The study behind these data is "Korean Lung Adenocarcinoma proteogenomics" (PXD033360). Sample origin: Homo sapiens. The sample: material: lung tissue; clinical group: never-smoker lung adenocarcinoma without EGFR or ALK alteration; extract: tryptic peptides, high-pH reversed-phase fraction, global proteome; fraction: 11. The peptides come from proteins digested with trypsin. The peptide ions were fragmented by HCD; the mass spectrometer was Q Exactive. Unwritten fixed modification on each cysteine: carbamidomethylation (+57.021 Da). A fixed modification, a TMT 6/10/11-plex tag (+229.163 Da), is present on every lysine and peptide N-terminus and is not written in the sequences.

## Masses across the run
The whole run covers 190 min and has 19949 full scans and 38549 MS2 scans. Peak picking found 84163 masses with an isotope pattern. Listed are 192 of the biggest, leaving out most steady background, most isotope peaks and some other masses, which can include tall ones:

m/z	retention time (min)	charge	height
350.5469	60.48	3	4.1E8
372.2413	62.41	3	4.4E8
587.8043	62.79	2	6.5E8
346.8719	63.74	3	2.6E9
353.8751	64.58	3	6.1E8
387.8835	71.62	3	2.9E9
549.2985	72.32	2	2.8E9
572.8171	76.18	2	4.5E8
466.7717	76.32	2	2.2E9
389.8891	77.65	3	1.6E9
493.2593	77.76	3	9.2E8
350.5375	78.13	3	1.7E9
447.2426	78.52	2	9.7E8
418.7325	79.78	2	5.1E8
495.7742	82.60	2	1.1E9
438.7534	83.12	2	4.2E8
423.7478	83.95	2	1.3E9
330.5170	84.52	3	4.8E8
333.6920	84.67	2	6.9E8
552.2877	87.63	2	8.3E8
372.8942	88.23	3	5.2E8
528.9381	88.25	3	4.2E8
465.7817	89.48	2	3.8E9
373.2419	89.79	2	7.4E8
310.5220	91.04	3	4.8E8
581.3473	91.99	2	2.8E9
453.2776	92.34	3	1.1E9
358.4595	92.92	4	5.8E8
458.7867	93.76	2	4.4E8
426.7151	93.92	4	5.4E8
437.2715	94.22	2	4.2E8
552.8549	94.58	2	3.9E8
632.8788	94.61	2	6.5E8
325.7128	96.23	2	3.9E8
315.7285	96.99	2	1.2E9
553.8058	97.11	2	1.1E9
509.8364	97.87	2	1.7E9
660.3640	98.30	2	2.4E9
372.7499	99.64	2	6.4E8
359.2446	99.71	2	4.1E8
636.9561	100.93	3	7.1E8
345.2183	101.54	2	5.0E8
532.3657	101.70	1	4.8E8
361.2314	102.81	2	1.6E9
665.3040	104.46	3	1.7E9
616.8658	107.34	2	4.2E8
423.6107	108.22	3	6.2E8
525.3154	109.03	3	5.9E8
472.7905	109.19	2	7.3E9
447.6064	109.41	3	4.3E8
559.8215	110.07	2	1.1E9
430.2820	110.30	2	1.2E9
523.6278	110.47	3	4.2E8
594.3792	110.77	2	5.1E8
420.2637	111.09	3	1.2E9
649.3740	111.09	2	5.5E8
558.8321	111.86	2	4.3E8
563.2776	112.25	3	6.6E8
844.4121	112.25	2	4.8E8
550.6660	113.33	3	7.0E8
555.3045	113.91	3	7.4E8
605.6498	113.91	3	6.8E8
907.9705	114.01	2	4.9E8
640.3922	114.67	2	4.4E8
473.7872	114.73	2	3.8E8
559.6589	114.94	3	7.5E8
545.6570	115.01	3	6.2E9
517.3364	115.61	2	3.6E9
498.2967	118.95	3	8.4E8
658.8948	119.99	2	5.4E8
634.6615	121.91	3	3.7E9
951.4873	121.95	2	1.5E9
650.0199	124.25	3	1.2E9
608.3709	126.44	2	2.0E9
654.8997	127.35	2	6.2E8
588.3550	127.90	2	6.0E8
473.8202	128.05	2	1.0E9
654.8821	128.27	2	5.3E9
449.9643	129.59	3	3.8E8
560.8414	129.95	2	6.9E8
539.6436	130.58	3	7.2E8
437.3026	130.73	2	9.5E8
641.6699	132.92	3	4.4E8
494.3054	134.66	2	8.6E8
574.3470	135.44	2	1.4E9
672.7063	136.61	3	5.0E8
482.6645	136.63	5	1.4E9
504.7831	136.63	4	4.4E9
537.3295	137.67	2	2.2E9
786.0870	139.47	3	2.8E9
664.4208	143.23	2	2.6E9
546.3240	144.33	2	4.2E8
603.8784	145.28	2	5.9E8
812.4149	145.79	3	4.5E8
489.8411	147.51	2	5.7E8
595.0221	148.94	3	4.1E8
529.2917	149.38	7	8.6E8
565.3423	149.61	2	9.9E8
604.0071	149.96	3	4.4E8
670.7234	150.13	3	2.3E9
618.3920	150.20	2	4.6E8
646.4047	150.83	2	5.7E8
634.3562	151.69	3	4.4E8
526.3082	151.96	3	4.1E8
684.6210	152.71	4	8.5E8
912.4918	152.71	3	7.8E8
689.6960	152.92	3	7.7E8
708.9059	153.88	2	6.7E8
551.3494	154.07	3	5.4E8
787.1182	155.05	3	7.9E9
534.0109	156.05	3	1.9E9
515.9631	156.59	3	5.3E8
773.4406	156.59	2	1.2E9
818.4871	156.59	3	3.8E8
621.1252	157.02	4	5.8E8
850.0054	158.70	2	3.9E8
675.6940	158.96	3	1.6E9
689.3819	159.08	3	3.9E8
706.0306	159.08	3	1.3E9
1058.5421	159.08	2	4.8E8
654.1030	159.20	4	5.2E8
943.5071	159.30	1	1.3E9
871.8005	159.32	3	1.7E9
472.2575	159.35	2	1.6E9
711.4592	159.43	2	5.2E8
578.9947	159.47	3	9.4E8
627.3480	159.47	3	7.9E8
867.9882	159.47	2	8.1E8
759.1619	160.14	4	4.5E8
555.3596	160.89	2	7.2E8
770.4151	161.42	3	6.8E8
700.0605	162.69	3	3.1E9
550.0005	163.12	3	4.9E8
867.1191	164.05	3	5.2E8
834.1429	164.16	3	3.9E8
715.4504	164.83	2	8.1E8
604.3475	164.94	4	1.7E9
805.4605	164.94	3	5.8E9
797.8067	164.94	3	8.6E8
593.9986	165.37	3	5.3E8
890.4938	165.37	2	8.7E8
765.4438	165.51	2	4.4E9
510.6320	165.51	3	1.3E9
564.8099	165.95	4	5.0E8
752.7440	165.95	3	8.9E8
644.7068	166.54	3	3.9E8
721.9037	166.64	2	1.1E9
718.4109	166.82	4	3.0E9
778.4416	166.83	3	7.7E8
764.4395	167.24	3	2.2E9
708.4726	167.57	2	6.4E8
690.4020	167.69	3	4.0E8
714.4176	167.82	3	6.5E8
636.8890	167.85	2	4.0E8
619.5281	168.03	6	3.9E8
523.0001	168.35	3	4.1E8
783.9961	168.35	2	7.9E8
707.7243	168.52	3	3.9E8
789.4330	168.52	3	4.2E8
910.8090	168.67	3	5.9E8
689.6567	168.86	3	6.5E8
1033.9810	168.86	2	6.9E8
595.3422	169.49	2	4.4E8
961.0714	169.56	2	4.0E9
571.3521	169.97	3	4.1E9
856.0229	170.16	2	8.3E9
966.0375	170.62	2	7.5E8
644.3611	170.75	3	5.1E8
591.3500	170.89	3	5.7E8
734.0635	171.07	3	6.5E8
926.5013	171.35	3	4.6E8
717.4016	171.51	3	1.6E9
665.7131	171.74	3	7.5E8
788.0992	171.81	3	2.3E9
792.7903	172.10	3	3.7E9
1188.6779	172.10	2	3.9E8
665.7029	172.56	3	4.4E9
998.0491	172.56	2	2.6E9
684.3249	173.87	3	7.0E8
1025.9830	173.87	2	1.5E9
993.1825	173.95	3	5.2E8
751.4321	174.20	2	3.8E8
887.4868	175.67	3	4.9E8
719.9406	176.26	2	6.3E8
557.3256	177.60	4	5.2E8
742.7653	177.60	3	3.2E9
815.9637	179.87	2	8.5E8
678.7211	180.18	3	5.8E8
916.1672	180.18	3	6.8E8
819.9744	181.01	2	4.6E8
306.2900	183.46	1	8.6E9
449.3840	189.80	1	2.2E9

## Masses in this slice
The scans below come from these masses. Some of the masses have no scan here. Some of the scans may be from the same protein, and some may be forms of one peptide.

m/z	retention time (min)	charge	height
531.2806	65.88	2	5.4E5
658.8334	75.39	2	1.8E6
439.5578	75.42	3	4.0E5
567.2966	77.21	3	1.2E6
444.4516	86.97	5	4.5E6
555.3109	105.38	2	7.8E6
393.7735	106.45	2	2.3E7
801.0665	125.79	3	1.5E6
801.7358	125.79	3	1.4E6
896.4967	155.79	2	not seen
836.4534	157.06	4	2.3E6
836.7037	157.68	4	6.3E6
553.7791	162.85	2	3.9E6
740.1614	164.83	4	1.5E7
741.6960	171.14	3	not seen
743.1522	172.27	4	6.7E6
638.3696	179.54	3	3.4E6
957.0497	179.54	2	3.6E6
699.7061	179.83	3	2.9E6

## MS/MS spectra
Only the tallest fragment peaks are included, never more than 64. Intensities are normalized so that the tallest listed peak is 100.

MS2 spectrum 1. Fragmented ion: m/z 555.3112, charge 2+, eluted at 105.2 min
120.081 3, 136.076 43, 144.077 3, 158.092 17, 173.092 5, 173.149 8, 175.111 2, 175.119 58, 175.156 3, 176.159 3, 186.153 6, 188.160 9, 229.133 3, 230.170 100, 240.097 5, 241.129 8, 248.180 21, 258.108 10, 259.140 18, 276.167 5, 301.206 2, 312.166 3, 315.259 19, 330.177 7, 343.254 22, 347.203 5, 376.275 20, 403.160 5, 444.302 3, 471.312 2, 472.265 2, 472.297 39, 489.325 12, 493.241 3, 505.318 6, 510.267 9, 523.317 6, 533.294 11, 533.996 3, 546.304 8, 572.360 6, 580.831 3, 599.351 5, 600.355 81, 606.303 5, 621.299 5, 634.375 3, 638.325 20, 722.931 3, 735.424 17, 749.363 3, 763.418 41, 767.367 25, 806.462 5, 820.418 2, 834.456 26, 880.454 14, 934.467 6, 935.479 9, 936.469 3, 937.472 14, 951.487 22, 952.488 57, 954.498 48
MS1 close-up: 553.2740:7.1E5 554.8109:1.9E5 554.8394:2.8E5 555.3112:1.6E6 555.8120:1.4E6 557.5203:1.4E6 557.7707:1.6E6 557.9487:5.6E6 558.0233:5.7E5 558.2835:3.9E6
Proposed peptide: IEQYATR
Conf.: 99%
Runners-up: n/a
Ion assignments: [(175.119, "y1"), (276.167, "y2"), (347.203, "y3"), (510.267, "y4"), (638.325, "y5"), (767.367, "y6"), (343.254, "b1"), (472.297, "b2"), (600.355, "b3"), (763.418, "b4"), (834.456, "b5"), (158.092, "y1-NH3"), (259.140, "y2-NH3"), (330.177, "y3-NH3"), (493.241, "y4-NH3"), (621.299, "y5-NH3"), (749.363, "y6-H2O"), (315.259, "a1"), (444.302, "a2"), (572.360, "a3"), (735.424, "a4"), (806.462, "a5"), (546.304, "prec-H2O^2"), (173.092, "internal-AT"), (240.097, "internal-EQ-H2O"), (258.108, "internal-EQ"), (136.076, "immonium Y"), (230.170, "intact tag")]

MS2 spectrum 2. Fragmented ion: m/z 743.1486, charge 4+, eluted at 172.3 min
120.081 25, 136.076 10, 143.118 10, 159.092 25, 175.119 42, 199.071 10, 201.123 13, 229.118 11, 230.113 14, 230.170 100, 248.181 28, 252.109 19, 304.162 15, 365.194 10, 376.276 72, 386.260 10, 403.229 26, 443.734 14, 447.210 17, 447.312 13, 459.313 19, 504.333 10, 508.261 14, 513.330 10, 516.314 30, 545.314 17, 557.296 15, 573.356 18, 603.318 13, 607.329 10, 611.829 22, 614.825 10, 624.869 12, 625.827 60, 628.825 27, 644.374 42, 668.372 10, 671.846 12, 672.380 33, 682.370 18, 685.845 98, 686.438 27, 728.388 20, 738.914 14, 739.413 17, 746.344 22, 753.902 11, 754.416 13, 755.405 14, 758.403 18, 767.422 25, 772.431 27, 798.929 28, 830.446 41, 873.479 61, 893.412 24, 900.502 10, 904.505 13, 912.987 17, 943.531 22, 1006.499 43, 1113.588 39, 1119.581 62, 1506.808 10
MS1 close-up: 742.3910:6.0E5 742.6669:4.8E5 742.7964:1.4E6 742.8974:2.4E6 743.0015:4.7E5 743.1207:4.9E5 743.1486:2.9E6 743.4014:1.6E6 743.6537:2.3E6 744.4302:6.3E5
Proposed peptide: QCNNFLLHNLILDTGITQQLVER selected as M+1
Conf.: 90%
Runners-up: n/a
Ion assignments: [(175.119, "y1"), (304.162, "y2"), (403.229, "y3"), (516.314, "y4"), (644.374, "y5"), (772.431, "y6"), (873.479, "y7"), (746.344, "b4"), (893.412, "b5"), (1006.499, "b6"), (1119.581, "b7"), (628.825, "b8^2"), (685.845, "b9^2"), (798.929, "b11^2"), (912.987, "b13^2"), (754.416, "y6-H2O"), (755.405, "y6-NH3"), (365.194, "internal-LHN"), (120.081, "immonium F"), (230.170, "intact tag")]

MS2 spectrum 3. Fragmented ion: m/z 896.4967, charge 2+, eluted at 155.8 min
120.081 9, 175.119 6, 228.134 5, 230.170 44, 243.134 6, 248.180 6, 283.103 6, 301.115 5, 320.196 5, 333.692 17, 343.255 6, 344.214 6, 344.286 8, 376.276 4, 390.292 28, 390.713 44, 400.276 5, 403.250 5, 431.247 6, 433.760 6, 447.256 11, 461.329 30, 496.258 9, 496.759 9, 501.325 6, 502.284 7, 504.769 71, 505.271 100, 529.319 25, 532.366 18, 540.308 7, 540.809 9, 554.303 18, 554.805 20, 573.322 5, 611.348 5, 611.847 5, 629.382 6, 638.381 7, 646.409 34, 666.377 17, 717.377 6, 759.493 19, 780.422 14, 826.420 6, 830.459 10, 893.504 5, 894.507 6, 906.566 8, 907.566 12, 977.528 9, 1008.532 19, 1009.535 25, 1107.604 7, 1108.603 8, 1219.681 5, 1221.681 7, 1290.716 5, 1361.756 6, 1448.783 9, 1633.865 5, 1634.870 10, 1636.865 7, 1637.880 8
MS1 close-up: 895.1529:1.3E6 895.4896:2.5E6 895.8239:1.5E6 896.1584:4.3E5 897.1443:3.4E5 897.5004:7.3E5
Proposed peptide: NSAASGLFIQAIQSR
Conf.: 90%
Runners-up: n/a
Ion assignments: [(175.119, "y1"), (1219.681, "y11"), (1290.716, "y12"), (1361.756, "y13"), (1448.783, "y14"), (344.214, "b1"), (431.247, "b2"), (502.284, "b3"), (573.322, "b4"), (717.377, "b6"), (830.459, "b7"), (977.528, "b8"), (403.250, "a2"), (120.081, "immonium F"), (230.170, "intact tag")]

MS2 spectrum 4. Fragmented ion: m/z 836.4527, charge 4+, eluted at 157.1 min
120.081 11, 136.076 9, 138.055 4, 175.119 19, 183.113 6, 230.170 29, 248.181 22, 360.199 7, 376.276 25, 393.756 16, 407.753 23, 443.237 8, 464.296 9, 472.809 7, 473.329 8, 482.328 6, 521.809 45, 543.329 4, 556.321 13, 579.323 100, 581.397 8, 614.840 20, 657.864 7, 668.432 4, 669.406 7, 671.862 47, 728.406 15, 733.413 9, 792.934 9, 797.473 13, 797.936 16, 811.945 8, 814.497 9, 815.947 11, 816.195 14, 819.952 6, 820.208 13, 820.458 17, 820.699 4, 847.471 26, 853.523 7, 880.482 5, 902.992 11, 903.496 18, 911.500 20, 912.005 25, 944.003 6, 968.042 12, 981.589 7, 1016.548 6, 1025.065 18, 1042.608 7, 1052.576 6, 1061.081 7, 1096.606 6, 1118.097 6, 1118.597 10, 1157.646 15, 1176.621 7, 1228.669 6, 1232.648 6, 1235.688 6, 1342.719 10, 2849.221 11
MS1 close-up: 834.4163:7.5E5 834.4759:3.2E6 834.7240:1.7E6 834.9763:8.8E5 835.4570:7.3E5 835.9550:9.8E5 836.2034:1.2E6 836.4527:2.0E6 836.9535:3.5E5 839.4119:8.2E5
Proposed peptide: RLVSELDDANLQVENVRDQALILM(+15.99)NAR selected as M+2
Conf.: 80%
Runners-up: RLVSELDDANLQ(+0.98)VENVRDQALILM(+15.99)NAR selected as M+1, 5%
Deamidation and a 13C precursor both add about 1 Da.
Ion assignments (first sequence): [(175.119, "y1"), (360.199, "y3"), (814.497, "b5"), (407.753, "b5^2"), (464.296, "b6^2"), (1042.608, "b7"), (521.809, "b7^2"), (1157.646, "b8"), (579.323, "b8^2"), (1228.669, "b9"), (614.840, "b9^2"), (1342.719, "b10"), (671.862, "b10^2"), (728.406, "b11^2"), (443.237, "y4-CH4SO"), (556.321, "y5-CH4SO"), (669.406, "y6-CH4SO"), (853.523, "y8-CH4SO"), (981.589, "y9-CH4SO"), (1096.606, "y10-CH4SO"), (482.328, "b2-NH3"), (581.397, "b3-NH3"), (668.432, "b4-NH3"), (797.473, "b5-NH3"), (819.952, "prec-CH4SO^4"), (230.170, "intact tag"), (820.208, "prec-CH4SO^4 iso1"), (820.458, "prec-CH4SO^4 iso2")]

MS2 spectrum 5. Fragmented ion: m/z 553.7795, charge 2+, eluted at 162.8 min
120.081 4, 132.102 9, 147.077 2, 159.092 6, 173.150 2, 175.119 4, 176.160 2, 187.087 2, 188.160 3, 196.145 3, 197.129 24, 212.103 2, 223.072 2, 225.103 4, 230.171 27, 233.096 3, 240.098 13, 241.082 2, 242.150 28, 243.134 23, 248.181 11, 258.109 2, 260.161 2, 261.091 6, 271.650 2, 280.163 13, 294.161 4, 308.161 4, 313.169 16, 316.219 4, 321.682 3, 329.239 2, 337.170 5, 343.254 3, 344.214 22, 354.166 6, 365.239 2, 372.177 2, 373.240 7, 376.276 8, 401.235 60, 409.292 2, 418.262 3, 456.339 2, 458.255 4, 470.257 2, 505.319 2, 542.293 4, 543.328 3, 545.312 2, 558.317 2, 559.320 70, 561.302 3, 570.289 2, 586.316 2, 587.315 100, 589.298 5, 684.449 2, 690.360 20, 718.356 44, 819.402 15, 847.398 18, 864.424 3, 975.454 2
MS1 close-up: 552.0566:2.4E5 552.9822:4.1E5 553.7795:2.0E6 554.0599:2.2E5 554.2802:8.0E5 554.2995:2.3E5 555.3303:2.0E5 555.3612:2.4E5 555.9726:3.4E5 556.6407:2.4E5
Proposed peptide: NGWMEQI
Conf.: 99%
Runners-up: n/a
Ion assignments: [(132.102, "y1"), (260.161, "y2"), (344.214, "b1"), (401.235, "b2"), (587.315, "b3"), (718.356, "b4"), (847.398, "b5"), (975.454, "b6"), (242.150, "y2-H2O"), (243.134, "y2-NH3"), (372.177, "y3-NH3"), (570.289, "b3-NH3"), (316.219, "a1"), (373.240, "a2"), (559.320, "a3"), (690.360, "a4"), (819.402, "a5"), (233.096, "internal-ME-CO"), (240.098, "internal-EQ-H2O"), (258.109, "internal-EQ"), (261.091, "internal-ME"), (159.092, "immonium W"), (230.171, "intact tag")]

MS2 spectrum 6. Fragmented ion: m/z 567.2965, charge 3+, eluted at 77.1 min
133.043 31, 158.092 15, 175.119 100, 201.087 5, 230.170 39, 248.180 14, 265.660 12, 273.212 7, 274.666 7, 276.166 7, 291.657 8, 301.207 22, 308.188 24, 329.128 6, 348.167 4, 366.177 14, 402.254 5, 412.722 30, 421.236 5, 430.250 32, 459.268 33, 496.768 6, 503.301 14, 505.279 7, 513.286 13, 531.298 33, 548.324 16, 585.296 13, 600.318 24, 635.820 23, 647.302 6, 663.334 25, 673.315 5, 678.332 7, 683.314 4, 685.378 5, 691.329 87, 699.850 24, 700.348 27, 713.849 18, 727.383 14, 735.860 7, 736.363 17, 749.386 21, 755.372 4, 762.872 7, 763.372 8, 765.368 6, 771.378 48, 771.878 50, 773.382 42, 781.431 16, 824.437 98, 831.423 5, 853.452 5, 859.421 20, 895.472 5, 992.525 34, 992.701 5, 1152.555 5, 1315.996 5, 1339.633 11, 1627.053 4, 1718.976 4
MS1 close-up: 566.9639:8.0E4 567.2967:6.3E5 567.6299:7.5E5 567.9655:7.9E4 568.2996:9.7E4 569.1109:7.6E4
Proposed peptide: AETCPAPERGGAVR
Conf.: 99%
Runners-up: n/a
Ion assignments: [(175.119, "y1"), (459.268, "y5"), (308.188, "y6^2"), (421.236, "y8^2"), (505.279, "y10^2"), (585.296, "y11^2"), (635.820, "y12^2"), (301.207, "b1"), (430.250, "b2"), (531.298, "b3"), (691.329, "b4"), (859.421, "b6"), (678.332, "b11^2"), (713.849, "b12^2"), (158.092, "y1-NH3"), (727.383, "y7-NH3"), (824.437, "y8-NH3"), (412.722, "y8-NH3^2"), (895.472, "y9-NH3"), (992.525, "y10-NH3"), (496.768, "y10-NH3^2"), (1152.555, "y11-NH3"), (513.286, "b3-H2O"), (673.315, "b4-H2O"), (273.212, "a1"), (402.254, "a2"), (503.301, "a3"), (663.334, "a4"), (831.423, "a6"), (329.128, "internal-CPA"), (133.043, "immonium C(cam)"), (230.170, "intact tag")]

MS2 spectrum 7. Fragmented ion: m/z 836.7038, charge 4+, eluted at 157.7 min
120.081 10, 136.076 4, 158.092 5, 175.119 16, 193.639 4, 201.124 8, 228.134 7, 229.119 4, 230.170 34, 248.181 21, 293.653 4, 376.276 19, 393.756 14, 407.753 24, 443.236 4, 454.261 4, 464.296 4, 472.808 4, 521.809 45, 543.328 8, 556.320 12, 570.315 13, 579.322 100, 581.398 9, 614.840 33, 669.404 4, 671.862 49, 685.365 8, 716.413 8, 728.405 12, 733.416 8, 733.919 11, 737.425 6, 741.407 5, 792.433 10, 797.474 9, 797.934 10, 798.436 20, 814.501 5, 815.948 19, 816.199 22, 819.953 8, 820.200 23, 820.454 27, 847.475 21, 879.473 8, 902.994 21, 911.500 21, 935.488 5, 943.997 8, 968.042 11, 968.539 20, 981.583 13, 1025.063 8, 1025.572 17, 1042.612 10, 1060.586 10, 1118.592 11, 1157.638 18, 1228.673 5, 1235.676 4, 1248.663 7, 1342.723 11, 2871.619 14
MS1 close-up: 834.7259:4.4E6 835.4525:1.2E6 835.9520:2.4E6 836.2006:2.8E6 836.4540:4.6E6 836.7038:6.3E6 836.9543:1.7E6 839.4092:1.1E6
Proposed peptide: RLVSELDDANLQVENVRDQALILM(+15.99)NAR selected as M+3
Conf.: 85%
Runners-up: n/a
Ion assignments: [(175.119, "y1"), (879.473, "y15^2"), (193.639, "b1^2"), (814.501, "b5"), (407.753, "b5^2"), (464.296, "b6^2"), (1042.612, "b7"), (521.809, "b7^2"), (1157.638, "b8"), (579.322, "b8^2"), (1228.673, "b9"), (614.840, "b9^2"), (1342.723, "b10"), (671.862, "b10^2"), (728.405, "b11^2"), (792.433, "b12^2"), (158.092, "y1-NH3"), (443.236, "y4-CH4SO"), (556.320, "y5-CH4SO"), (669.404, "y6-CH4SO"), (981.583, "y9-CH4SO"), (847.475, "y15-CH4SO^2"), (581.398, "b3-NH3"), (797.474, "b5-NH3"), (570.315, "b8-H2O^2"), (819.953, "prec-CH4SO^4"), (201.124, "internal-LD-CO"), (228.134, "internal-NL"), (229.119, "internal-LD"), (230.170, "intact tag"), (820.200, "prec-CH4SO^4 iso1"), (820.454, "prec-CH4SO^4 iso2")]

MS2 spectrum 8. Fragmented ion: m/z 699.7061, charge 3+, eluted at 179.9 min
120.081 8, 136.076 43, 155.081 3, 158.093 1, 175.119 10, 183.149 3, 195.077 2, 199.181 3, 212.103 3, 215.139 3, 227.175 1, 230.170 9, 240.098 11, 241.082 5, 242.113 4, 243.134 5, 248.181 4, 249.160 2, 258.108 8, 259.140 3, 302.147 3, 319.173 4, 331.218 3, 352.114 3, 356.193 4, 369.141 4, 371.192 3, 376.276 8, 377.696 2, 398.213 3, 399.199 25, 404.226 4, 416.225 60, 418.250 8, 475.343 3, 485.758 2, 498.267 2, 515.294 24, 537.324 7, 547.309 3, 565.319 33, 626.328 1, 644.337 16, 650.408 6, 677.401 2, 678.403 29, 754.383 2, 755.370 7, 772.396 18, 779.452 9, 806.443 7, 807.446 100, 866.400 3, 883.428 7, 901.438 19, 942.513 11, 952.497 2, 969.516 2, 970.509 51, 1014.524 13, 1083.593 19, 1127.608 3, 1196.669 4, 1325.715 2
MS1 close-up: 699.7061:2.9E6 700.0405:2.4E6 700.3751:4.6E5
Proposed peptide: TSFIQ(+0.98)YLLEQEVPGSR
Conf.: 99%
Runners-up: n/a
Ion assignments: [(175.119, "y1"), (319.173, "y3"), (416.225, "y4"), (515.294, "y5"), (644.337, "y6"), (772.396, "y7"), (901.438, "y8"), (1014.524, "y9"), (1127.608, "y10"), (331.218, "b1"), (418.250, "b2"), (565.319, "b3"), (678.403, "b4"), (807.446, "b5"), (970.509, "b6"), (1083.593, "b7"), (1196.669, "b8"), (1325.715, "b9"), (158.093, "y1-NH3"), (302.147, "y3-NH3"), (398.213, "y4-H2O"), (399.199, "y4-NH3"), (498.267, "y5-NH3"), (626.328, "y6-H2O"), (754.383, "y7-H2O"), (755.370, "y7-NH3"), (377.696, "y7-H2O^2"), (883.428, "y8-H2O"), (547.309, "b3-H2O"), (952.497, "b6-H2O"), (537.324, "a3"), (650.408, "a4"), (779.452, "a5"), (942.513, "a6"), (155.081, "internal-PG"), (199.181, "internal-LL-CO"), (215.139, "internal-IQ(+0.98)-CO"), (227.175, "internal-LL"), (240.098, "internal-EQ-H2O"), (242.113, "internal-PGS"), (243.134, "internal-IQ(+0.98)"), (258.108, "internal-EQ"), (371.192, "internal-LEQ"), (120.081, "immonium F"), (136.076, "immonium Y"), (230.170, "intact tag")]

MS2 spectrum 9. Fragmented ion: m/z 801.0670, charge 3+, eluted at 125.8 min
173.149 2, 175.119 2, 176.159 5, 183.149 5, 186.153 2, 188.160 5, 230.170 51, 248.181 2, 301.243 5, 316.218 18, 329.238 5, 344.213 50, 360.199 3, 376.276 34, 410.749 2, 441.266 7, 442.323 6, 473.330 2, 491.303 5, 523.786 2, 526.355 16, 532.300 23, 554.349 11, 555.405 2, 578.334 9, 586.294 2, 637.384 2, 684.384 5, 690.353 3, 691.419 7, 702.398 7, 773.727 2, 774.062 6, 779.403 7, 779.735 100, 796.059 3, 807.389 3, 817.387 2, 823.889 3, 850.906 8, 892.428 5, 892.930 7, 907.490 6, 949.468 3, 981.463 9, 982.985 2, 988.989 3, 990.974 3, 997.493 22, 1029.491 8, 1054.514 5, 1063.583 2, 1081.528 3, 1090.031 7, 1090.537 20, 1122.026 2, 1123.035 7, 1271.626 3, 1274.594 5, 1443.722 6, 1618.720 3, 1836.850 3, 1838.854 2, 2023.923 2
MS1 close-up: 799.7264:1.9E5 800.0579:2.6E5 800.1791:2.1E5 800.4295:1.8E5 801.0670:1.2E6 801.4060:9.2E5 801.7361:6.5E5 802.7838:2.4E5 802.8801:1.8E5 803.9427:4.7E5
Proposed peptide: NPIM(+15.99)SQCFDRSELSDK
Conf.: 99%
Runners-up: n/a
Ion assignments: [(376.276, "y1"), (491.303, "y2"), (578.334, "y3"), (691.419, "y4"), (907.490, "y6"), (532.300, "y7^2"), (807.389, "y11^2"), (850.906, "y12^2"), (1029.491, "y15^2"), (344.213, "b1"), (441.266, "b2"), (554.349, "b3"), (523.786, "y7-NH3^2"), (997.493, "y15-CH4SO^2"), (637.384, "b4-CH4SO"), (316.218, "a1"), (526.355, "a3"), (779.735, "prec-CH4SO^3"), (230.170, "intact tag")]

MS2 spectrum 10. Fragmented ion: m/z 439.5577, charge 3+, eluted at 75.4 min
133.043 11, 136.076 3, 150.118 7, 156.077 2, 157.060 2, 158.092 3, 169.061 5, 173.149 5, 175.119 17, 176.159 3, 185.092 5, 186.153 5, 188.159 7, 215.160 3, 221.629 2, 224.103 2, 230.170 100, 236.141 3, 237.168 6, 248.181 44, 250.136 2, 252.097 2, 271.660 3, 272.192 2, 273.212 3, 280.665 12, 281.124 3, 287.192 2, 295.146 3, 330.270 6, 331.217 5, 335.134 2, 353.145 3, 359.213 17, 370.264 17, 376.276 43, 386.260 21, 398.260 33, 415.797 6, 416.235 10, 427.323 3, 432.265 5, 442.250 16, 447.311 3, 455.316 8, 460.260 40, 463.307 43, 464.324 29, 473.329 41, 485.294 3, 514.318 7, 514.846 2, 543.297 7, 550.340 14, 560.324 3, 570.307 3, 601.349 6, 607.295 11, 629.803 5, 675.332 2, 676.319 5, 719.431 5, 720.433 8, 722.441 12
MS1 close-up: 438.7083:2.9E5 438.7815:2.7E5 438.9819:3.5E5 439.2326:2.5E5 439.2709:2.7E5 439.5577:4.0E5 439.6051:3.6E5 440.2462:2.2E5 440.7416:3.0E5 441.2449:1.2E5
Proposed peptide: ETM(+15.99)CSSK
Conf.: 98%
Runners-up: n/a
Ion assignments: [(376.276, "y1"), (463.307, "y2"), (550.340, "y3"), (359.213, "b1"), (460.260, "b2"), (607.295, "b3"), (442.250, "b2-H2O"), (543.297, "b3-CH4SO"), (331.217, "a1"), (432.265, "a2"), (133.043, "immonium C(cam)"), (230.170, "intact tag")]

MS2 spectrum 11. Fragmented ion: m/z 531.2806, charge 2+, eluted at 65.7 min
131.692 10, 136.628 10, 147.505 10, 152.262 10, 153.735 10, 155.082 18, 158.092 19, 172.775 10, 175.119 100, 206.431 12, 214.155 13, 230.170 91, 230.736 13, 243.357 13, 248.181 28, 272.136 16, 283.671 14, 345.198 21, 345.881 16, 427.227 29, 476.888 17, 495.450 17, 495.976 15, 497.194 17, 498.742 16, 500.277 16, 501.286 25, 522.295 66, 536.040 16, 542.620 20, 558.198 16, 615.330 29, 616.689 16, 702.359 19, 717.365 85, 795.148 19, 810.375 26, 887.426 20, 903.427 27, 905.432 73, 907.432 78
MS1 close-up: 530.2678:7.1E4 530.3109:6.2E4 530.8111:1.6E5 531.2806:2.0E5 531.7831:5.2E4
Proposed peptide: DGVNSANR
Conf.: 95%
Runners-up: n/a
Ion assignments: [(175.119, "y1"), (717.365, "y7"), (345.198, "b1"), (501.286, "b3"), (615.330, "b4"), (702.359, "b5"), (887.426, "b7"), (158.092, "y1-NH3"), (272.136, "y2-NH3"), (230.170, "intact tag")]

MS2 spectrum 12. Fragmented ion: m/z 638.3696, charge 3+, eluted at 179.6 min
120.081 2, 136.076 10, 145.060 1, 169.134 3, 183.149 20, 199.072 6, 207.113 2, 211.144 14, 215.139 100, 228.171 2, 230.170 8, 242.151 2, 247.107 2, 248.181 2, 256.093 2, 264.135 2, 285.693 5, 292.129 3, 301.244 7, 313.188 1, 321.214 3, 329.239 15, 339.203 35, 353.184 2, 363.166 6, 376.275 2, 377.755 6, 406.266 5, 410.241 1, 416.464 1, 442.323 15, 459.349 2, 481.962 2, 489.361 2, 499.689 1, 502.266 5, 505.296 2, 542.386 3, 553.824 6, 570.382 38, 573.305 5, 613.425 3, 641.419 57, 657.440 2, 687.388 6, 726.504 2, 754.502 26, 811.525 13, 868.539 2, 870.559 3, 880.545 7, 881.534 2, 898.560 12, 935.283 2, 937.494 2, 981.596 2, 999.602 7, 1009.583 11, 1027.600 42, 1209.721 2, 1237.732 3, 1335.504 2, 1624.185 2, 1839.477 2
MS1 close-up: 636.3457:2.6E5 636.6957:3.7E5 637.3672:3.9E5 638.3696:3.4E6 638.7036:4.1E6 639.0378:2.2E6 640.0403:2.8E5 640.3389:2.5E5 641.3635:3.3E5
Proposed peptide: VLQALGSEPIQYAVPV
Conf.: 99%
Runners-up: n/a
Ion assignments: [(215.139, "y2"), (329.239, "b1"), (442.323, "b2"), (570.382, "b3"), (641.419, "b4"), (754.502, "b5"), (811.525, "b6"), (898.560, "b7"), (1027.600, "b8"), (1237.732, "b10"), (880.545, "b7-H2O"), (881.534, "b7-NH3"), (1009.583, "b8-H2O"), (301.244, "a1"), (542.386, "a3"), (613.425, "a4"), (726.504, "a5"), (870.559, "a7"), (999.602, "a8"), (145.060, "internal-GS"), (183.149, "internal-PI-CO"), (211.144, "internal-PI"), (242.151, "internal-LQ"), (264.135, "internal-QY-CO"), (292.129, "internal-QY"), (313.188, "internal-LQA"), (339.203, "internal-PIQ"), (363.166, "internal-QYA"), (502.266, "internal-PIQY"), (573.305, "internal-PIQYA"), (136.076, "immonium Y"), (230.170, "intact tag")]

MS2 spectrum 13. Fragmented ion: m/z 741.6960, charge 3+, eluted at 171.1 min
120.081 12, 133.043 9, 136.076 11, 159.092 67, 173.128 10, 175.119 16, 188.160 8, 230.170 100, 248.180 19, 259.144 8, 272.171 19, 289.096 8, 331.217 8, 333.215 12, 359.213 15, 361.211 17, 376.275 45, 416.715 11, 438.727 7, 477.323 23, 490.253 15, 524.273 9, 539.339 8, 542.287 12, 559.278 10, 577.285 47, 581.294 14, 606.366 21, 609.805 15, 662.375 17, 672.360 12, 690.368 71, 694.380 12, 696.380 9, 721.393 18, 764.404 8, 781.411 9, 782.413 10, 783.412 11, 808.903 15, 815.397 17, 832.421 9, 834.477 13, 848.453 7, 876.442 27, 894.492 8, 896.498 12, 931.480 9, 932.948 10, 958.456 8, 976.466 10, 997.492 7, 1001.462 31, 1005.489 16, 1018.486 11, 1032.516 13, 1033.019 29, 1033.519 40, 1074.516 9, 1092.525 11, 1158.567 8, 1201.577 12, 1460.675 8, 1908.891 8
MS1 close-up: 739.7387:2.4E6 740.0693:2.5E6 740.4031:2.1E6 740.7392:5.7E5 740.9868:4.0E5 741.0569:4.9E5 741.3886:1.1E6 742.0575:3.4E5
Proposed peptide: EMSLWESLGESWMRPR
Conf.: 90%
Runners-up: n/a
Ion assignments: [(175.119, "y1"), (272.171, "y2"), (832.421, "y6"), (416.715, "y6^2"), (1018.486, "y8"), (609.805, "y10^2"), (932.948, "y15^2"), (359.213, "b1"), (490.253, "b2"), (577.285, "b3"), (690.368, "b4"), (876.442, "b5"), (1005.489, "b6"), (1092.525, "b7"), (976.466, "b14^2"), (542.287, "y4-NH3"), (815.397, "y6-NH3"), (1001.462, "y8-NH3"), (1201.577, "y10-NH3"), (559.278, "b3-H2O"), (672.360, "b4-H2O"), (1074.516, "b7-H2O"), (331.217, "a1"), (662.375, "a4"), (848.453, "a5"), (159.092, "immonium W"), (230.170, "intact tag")]

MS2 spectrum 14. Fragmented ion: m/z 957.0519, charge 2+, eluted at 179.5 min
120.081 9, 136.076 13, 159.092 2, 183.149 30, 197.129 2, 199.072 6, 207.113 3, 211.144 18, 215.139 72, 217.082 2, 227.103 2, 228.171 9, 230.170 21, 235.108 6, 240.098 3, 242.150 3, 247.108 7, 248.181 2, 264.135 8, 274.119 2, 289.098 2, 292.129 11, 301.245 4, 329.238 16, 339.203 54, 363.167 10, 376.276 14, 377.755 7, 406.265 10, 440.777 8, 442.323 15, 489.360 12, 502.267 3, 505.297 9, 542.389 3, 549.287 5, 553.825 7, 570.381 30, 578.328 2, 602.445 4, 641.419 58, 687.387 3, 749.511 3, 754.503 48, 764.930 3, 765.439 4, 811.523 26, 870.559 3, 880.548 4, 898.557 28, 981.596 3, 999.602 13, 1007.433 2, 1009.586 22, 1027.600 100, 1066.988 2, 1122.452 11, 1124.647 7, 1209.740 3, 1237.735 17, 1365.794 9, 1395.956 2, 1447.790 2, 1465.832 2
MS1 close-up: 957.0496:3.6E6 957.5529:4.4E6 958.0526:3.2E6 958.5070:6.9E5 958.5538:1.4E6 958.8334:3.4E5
Same neutral mass as scan 12, in a different charge state and at about the same time. Shared peaks include that scan's b3, b4, b5, b6, b7, b8, b10 and y2.
Proposed peptide: VLQALGSEPIQYAVPV
Conf.: 99%
Runners-up: n/a
Ion assignments: [(215.139, "y2"), (329.238, "b1"), (442.323, "b2"), (570.381, "b3"), (641.419, "b4"), (754.503, "b5"), (811.523, "b6"), (898.557, "b7"), (1027.600, "b8"), (1124.647, "b9"), (1237.735, "b10"), (1365.794, "b11"), (197.129, "y2-H2O"), (880.548, "b7-H2O"), (1009.586, "b8-H2O"), (301.245, "a1"), (542.389, "a3"), (870.559, "a7"), (999.602, "a8"), (1209.740, "a10"), (183.149, "internal-PI-CO"), (199.072, "internal-SE-H2O"), (207.113, "internal-YA-CO"), (211.144, "internal-PI"), (217.082, "internal-SE"), (227.103, "internal-EP"), (235.108, "internal-YA"), (242.150, "internal-LQ"), (264.135, "internal-QY-CO"), (292.129, "internal-QY"), (339.203, "internal-PIQ"), (363.167, "internal-QYA"), (502.267, "internal-PIQY"), (136.076, "immonium Y"), (230.170, "intact tag")]

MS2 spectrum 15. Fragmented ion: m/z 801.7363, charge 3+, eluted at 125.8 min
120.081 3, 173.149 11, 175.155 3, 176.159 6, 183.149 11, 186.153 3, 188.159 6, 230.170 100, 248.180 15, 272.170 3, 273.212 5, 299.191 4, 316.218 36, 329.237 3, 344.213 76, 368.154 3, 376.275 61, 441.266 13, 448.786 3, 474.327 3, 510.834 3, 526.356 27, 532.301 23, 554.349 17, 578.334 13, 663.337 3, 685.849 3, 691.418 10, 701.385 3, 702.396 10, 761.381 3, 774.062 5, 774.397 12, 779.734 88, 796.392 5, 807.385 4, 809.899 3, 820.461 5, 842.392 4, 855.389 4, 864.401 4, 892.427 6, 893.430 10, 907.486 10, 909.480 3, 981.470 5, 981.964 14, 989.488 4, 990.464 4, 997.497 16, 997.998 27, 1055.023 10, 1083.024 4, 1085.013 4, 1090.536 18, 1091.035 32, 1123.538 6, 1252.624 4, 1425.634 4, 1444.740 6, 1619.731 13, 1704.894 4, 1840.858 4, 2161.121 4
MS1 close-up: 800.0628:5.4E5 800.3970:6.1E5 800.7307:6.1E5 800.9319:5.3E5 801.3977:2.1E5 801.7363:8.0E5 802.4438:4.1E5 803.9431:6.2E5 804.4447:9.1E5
Proposed peptide: NPIM(+15.99)SQCFDRSELSDK selected as M+2
Conf.: 99%
Runners-up: n/a
Ion assignments: [(376.275, "y1"), (578.334, "y3"), (691.418, "y4"), (820.461, "y5"), (907.486, "y6"), (532.301, "y7^2"), (807.385, "y11^2"), (344.213, "b1"), (441.266, "b2"), (554.349, "b3"), (701.385, "b4"), (842.392, "y12-NH3^2"), (316.218, "a1"), (526.356, "a3"), (779.734, "prec-CH4SO^3"), (120.081, "immonium F"), (230.170, "intact tag")]

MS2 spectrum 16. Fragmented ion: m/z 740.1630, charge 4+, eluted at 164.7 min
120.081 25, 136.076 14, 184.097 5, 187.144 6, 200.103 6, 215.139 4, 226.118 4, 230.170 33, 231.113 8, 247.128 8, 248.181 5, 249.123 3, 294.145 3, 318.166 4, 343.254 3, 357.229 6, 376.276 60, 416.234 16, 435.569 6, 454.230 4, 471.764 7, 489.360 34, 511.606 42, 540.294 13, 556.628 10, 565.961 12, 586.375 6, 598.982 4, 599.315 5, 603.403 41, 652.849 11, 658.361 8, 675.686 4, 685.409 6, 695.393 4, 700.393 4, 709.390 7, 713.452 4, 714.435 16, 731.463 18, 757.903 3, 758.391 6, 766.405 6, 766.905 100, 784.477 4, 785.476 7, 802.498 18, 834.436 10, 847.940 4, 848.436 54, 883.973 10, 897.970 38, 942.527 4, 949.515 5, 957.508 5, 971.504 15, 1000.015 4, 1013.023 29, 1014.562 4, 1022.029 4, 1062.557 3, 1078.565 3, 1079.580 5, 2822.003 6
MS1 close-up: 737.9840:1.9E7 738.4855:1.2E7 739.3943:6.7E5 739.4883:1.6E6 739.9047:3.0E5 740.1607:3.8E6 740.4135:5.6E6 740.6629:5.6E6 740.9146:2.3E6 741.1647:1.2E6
Proposed peptide: ADLEQRHPQLDYVFTLAQNLK
Conf.: 99%
Runners-up: n/a
Ion assignments: [(376.276, "y1"), (489.360, "y2"), (603.403, "y3"), (731.463, "y4"), (802.498, "y5"), (416.234, "b2"), (658.361, "b4"), (942.527, "b6"), (471.764, "b6^2"), (1079.580, "b7"), (540.294, "b7^2"), (652.849, "b9^2"), (435.569, "b9^3"), (709.390, "b10^2"), (766.905, "b11^2"), (511.606, "b11^3"), (848.436, "b12^2"), (565.961, "b12^3"), (897.970, "b13^2"), (598.982, "b13^3"), (971.504, "b14^2"), (1022.029, "b15^2"), (1078.565, "b16^2"), (586.375, "y3-NH3"), (713.452, "y4-H2O"), (714.435, "y4-NH3"), (785.476, "y5-NH3"), (1062.557, "b7-NH3"), (700.393, "b10-H2O^2"), (757.903, "b11-H2O^2"), (758.391, "b11-NH3^2"), (1013.023, "b15-H2O^2"), (187.144, "internal-TL-CO"), (200.103, "internal-AQ"), (215.139, "internal-TL"), (226.118, "internal-PQ"), (231.113, "internal-FT-H2O"), (249.123, "internal-FT"), (454.230, "internal-PQLD"), (120.081, "immonium F"), (136.076, "immonium Y"), (230.170, "intact tag"), (599.315, "b13^3 iso1")]

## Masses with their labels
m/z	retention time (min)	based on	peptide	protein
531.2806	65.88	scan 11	DGVNSANR	INPP5F
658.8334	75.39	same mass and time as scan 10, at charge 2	ETM(+15.99)CSSK	MYO1C
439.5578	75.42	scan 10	ETM(+15.99)CSSK	MYO1C
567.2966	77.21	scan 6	AETCPAPERGGAVR	MYO1C
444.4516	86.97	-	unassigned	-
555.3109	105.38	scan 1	IEQYATR	UTRN
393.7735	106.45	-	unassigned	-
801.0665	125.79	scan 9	NPIM(+15.99)SQCFDRSELSDK	MYO1C
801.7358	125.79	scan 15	NPIM(+15.99)SQCFDRSELSDK selected as M+2	MYO1C
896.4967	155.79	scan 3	NSAASGLFIQAIQSR	HTT
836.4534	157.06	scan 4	RLVSELDDANLQVENVRDQALILM(+15.99)NAR selected as M+2 (uncertain)	UTRN
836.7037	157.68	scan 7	RLVSELDDANLQVENVRDQALILM(+15.99)NAR selected as M+3	UTRN
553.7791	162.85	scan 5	NGWMEQI	HP1BP3
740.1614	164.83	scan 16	ADLEQRHPQLDYVFTLAQNLK	UTRN
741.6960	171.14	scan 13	EMSLWESLGESWMRPR	EPS8L2
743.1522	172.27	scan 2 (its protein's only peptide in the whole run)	QCNNFLLHNLILDTGITQQLVER selected as M+1	CACNA2D2 (rests on one peptide)
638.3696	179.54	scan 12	VLQALGSEPIQYAVPV	MYO1C
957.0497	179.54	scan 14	VLQALGSEPIQYAVPV	MYO1C
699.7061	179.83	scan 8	TSFIQ(+0.98)YLLEQEVPGSR	EHD2

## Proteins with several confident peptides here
- Scans 1, 4, 7 and 16: 3 peptides of Utrophin (UTRN, P46939). These scans cover residues 1692-1718, 2274-2294 and 3194-3200 of its 3433 residues.
- Scans 6, 9, 10, 12, 14 and 15: 4 peptides of Unconventional myosin-Ic (MYO1C, O00159). These scans cover residues 158-171, 572-594 and 910-925 of its 1063 residues.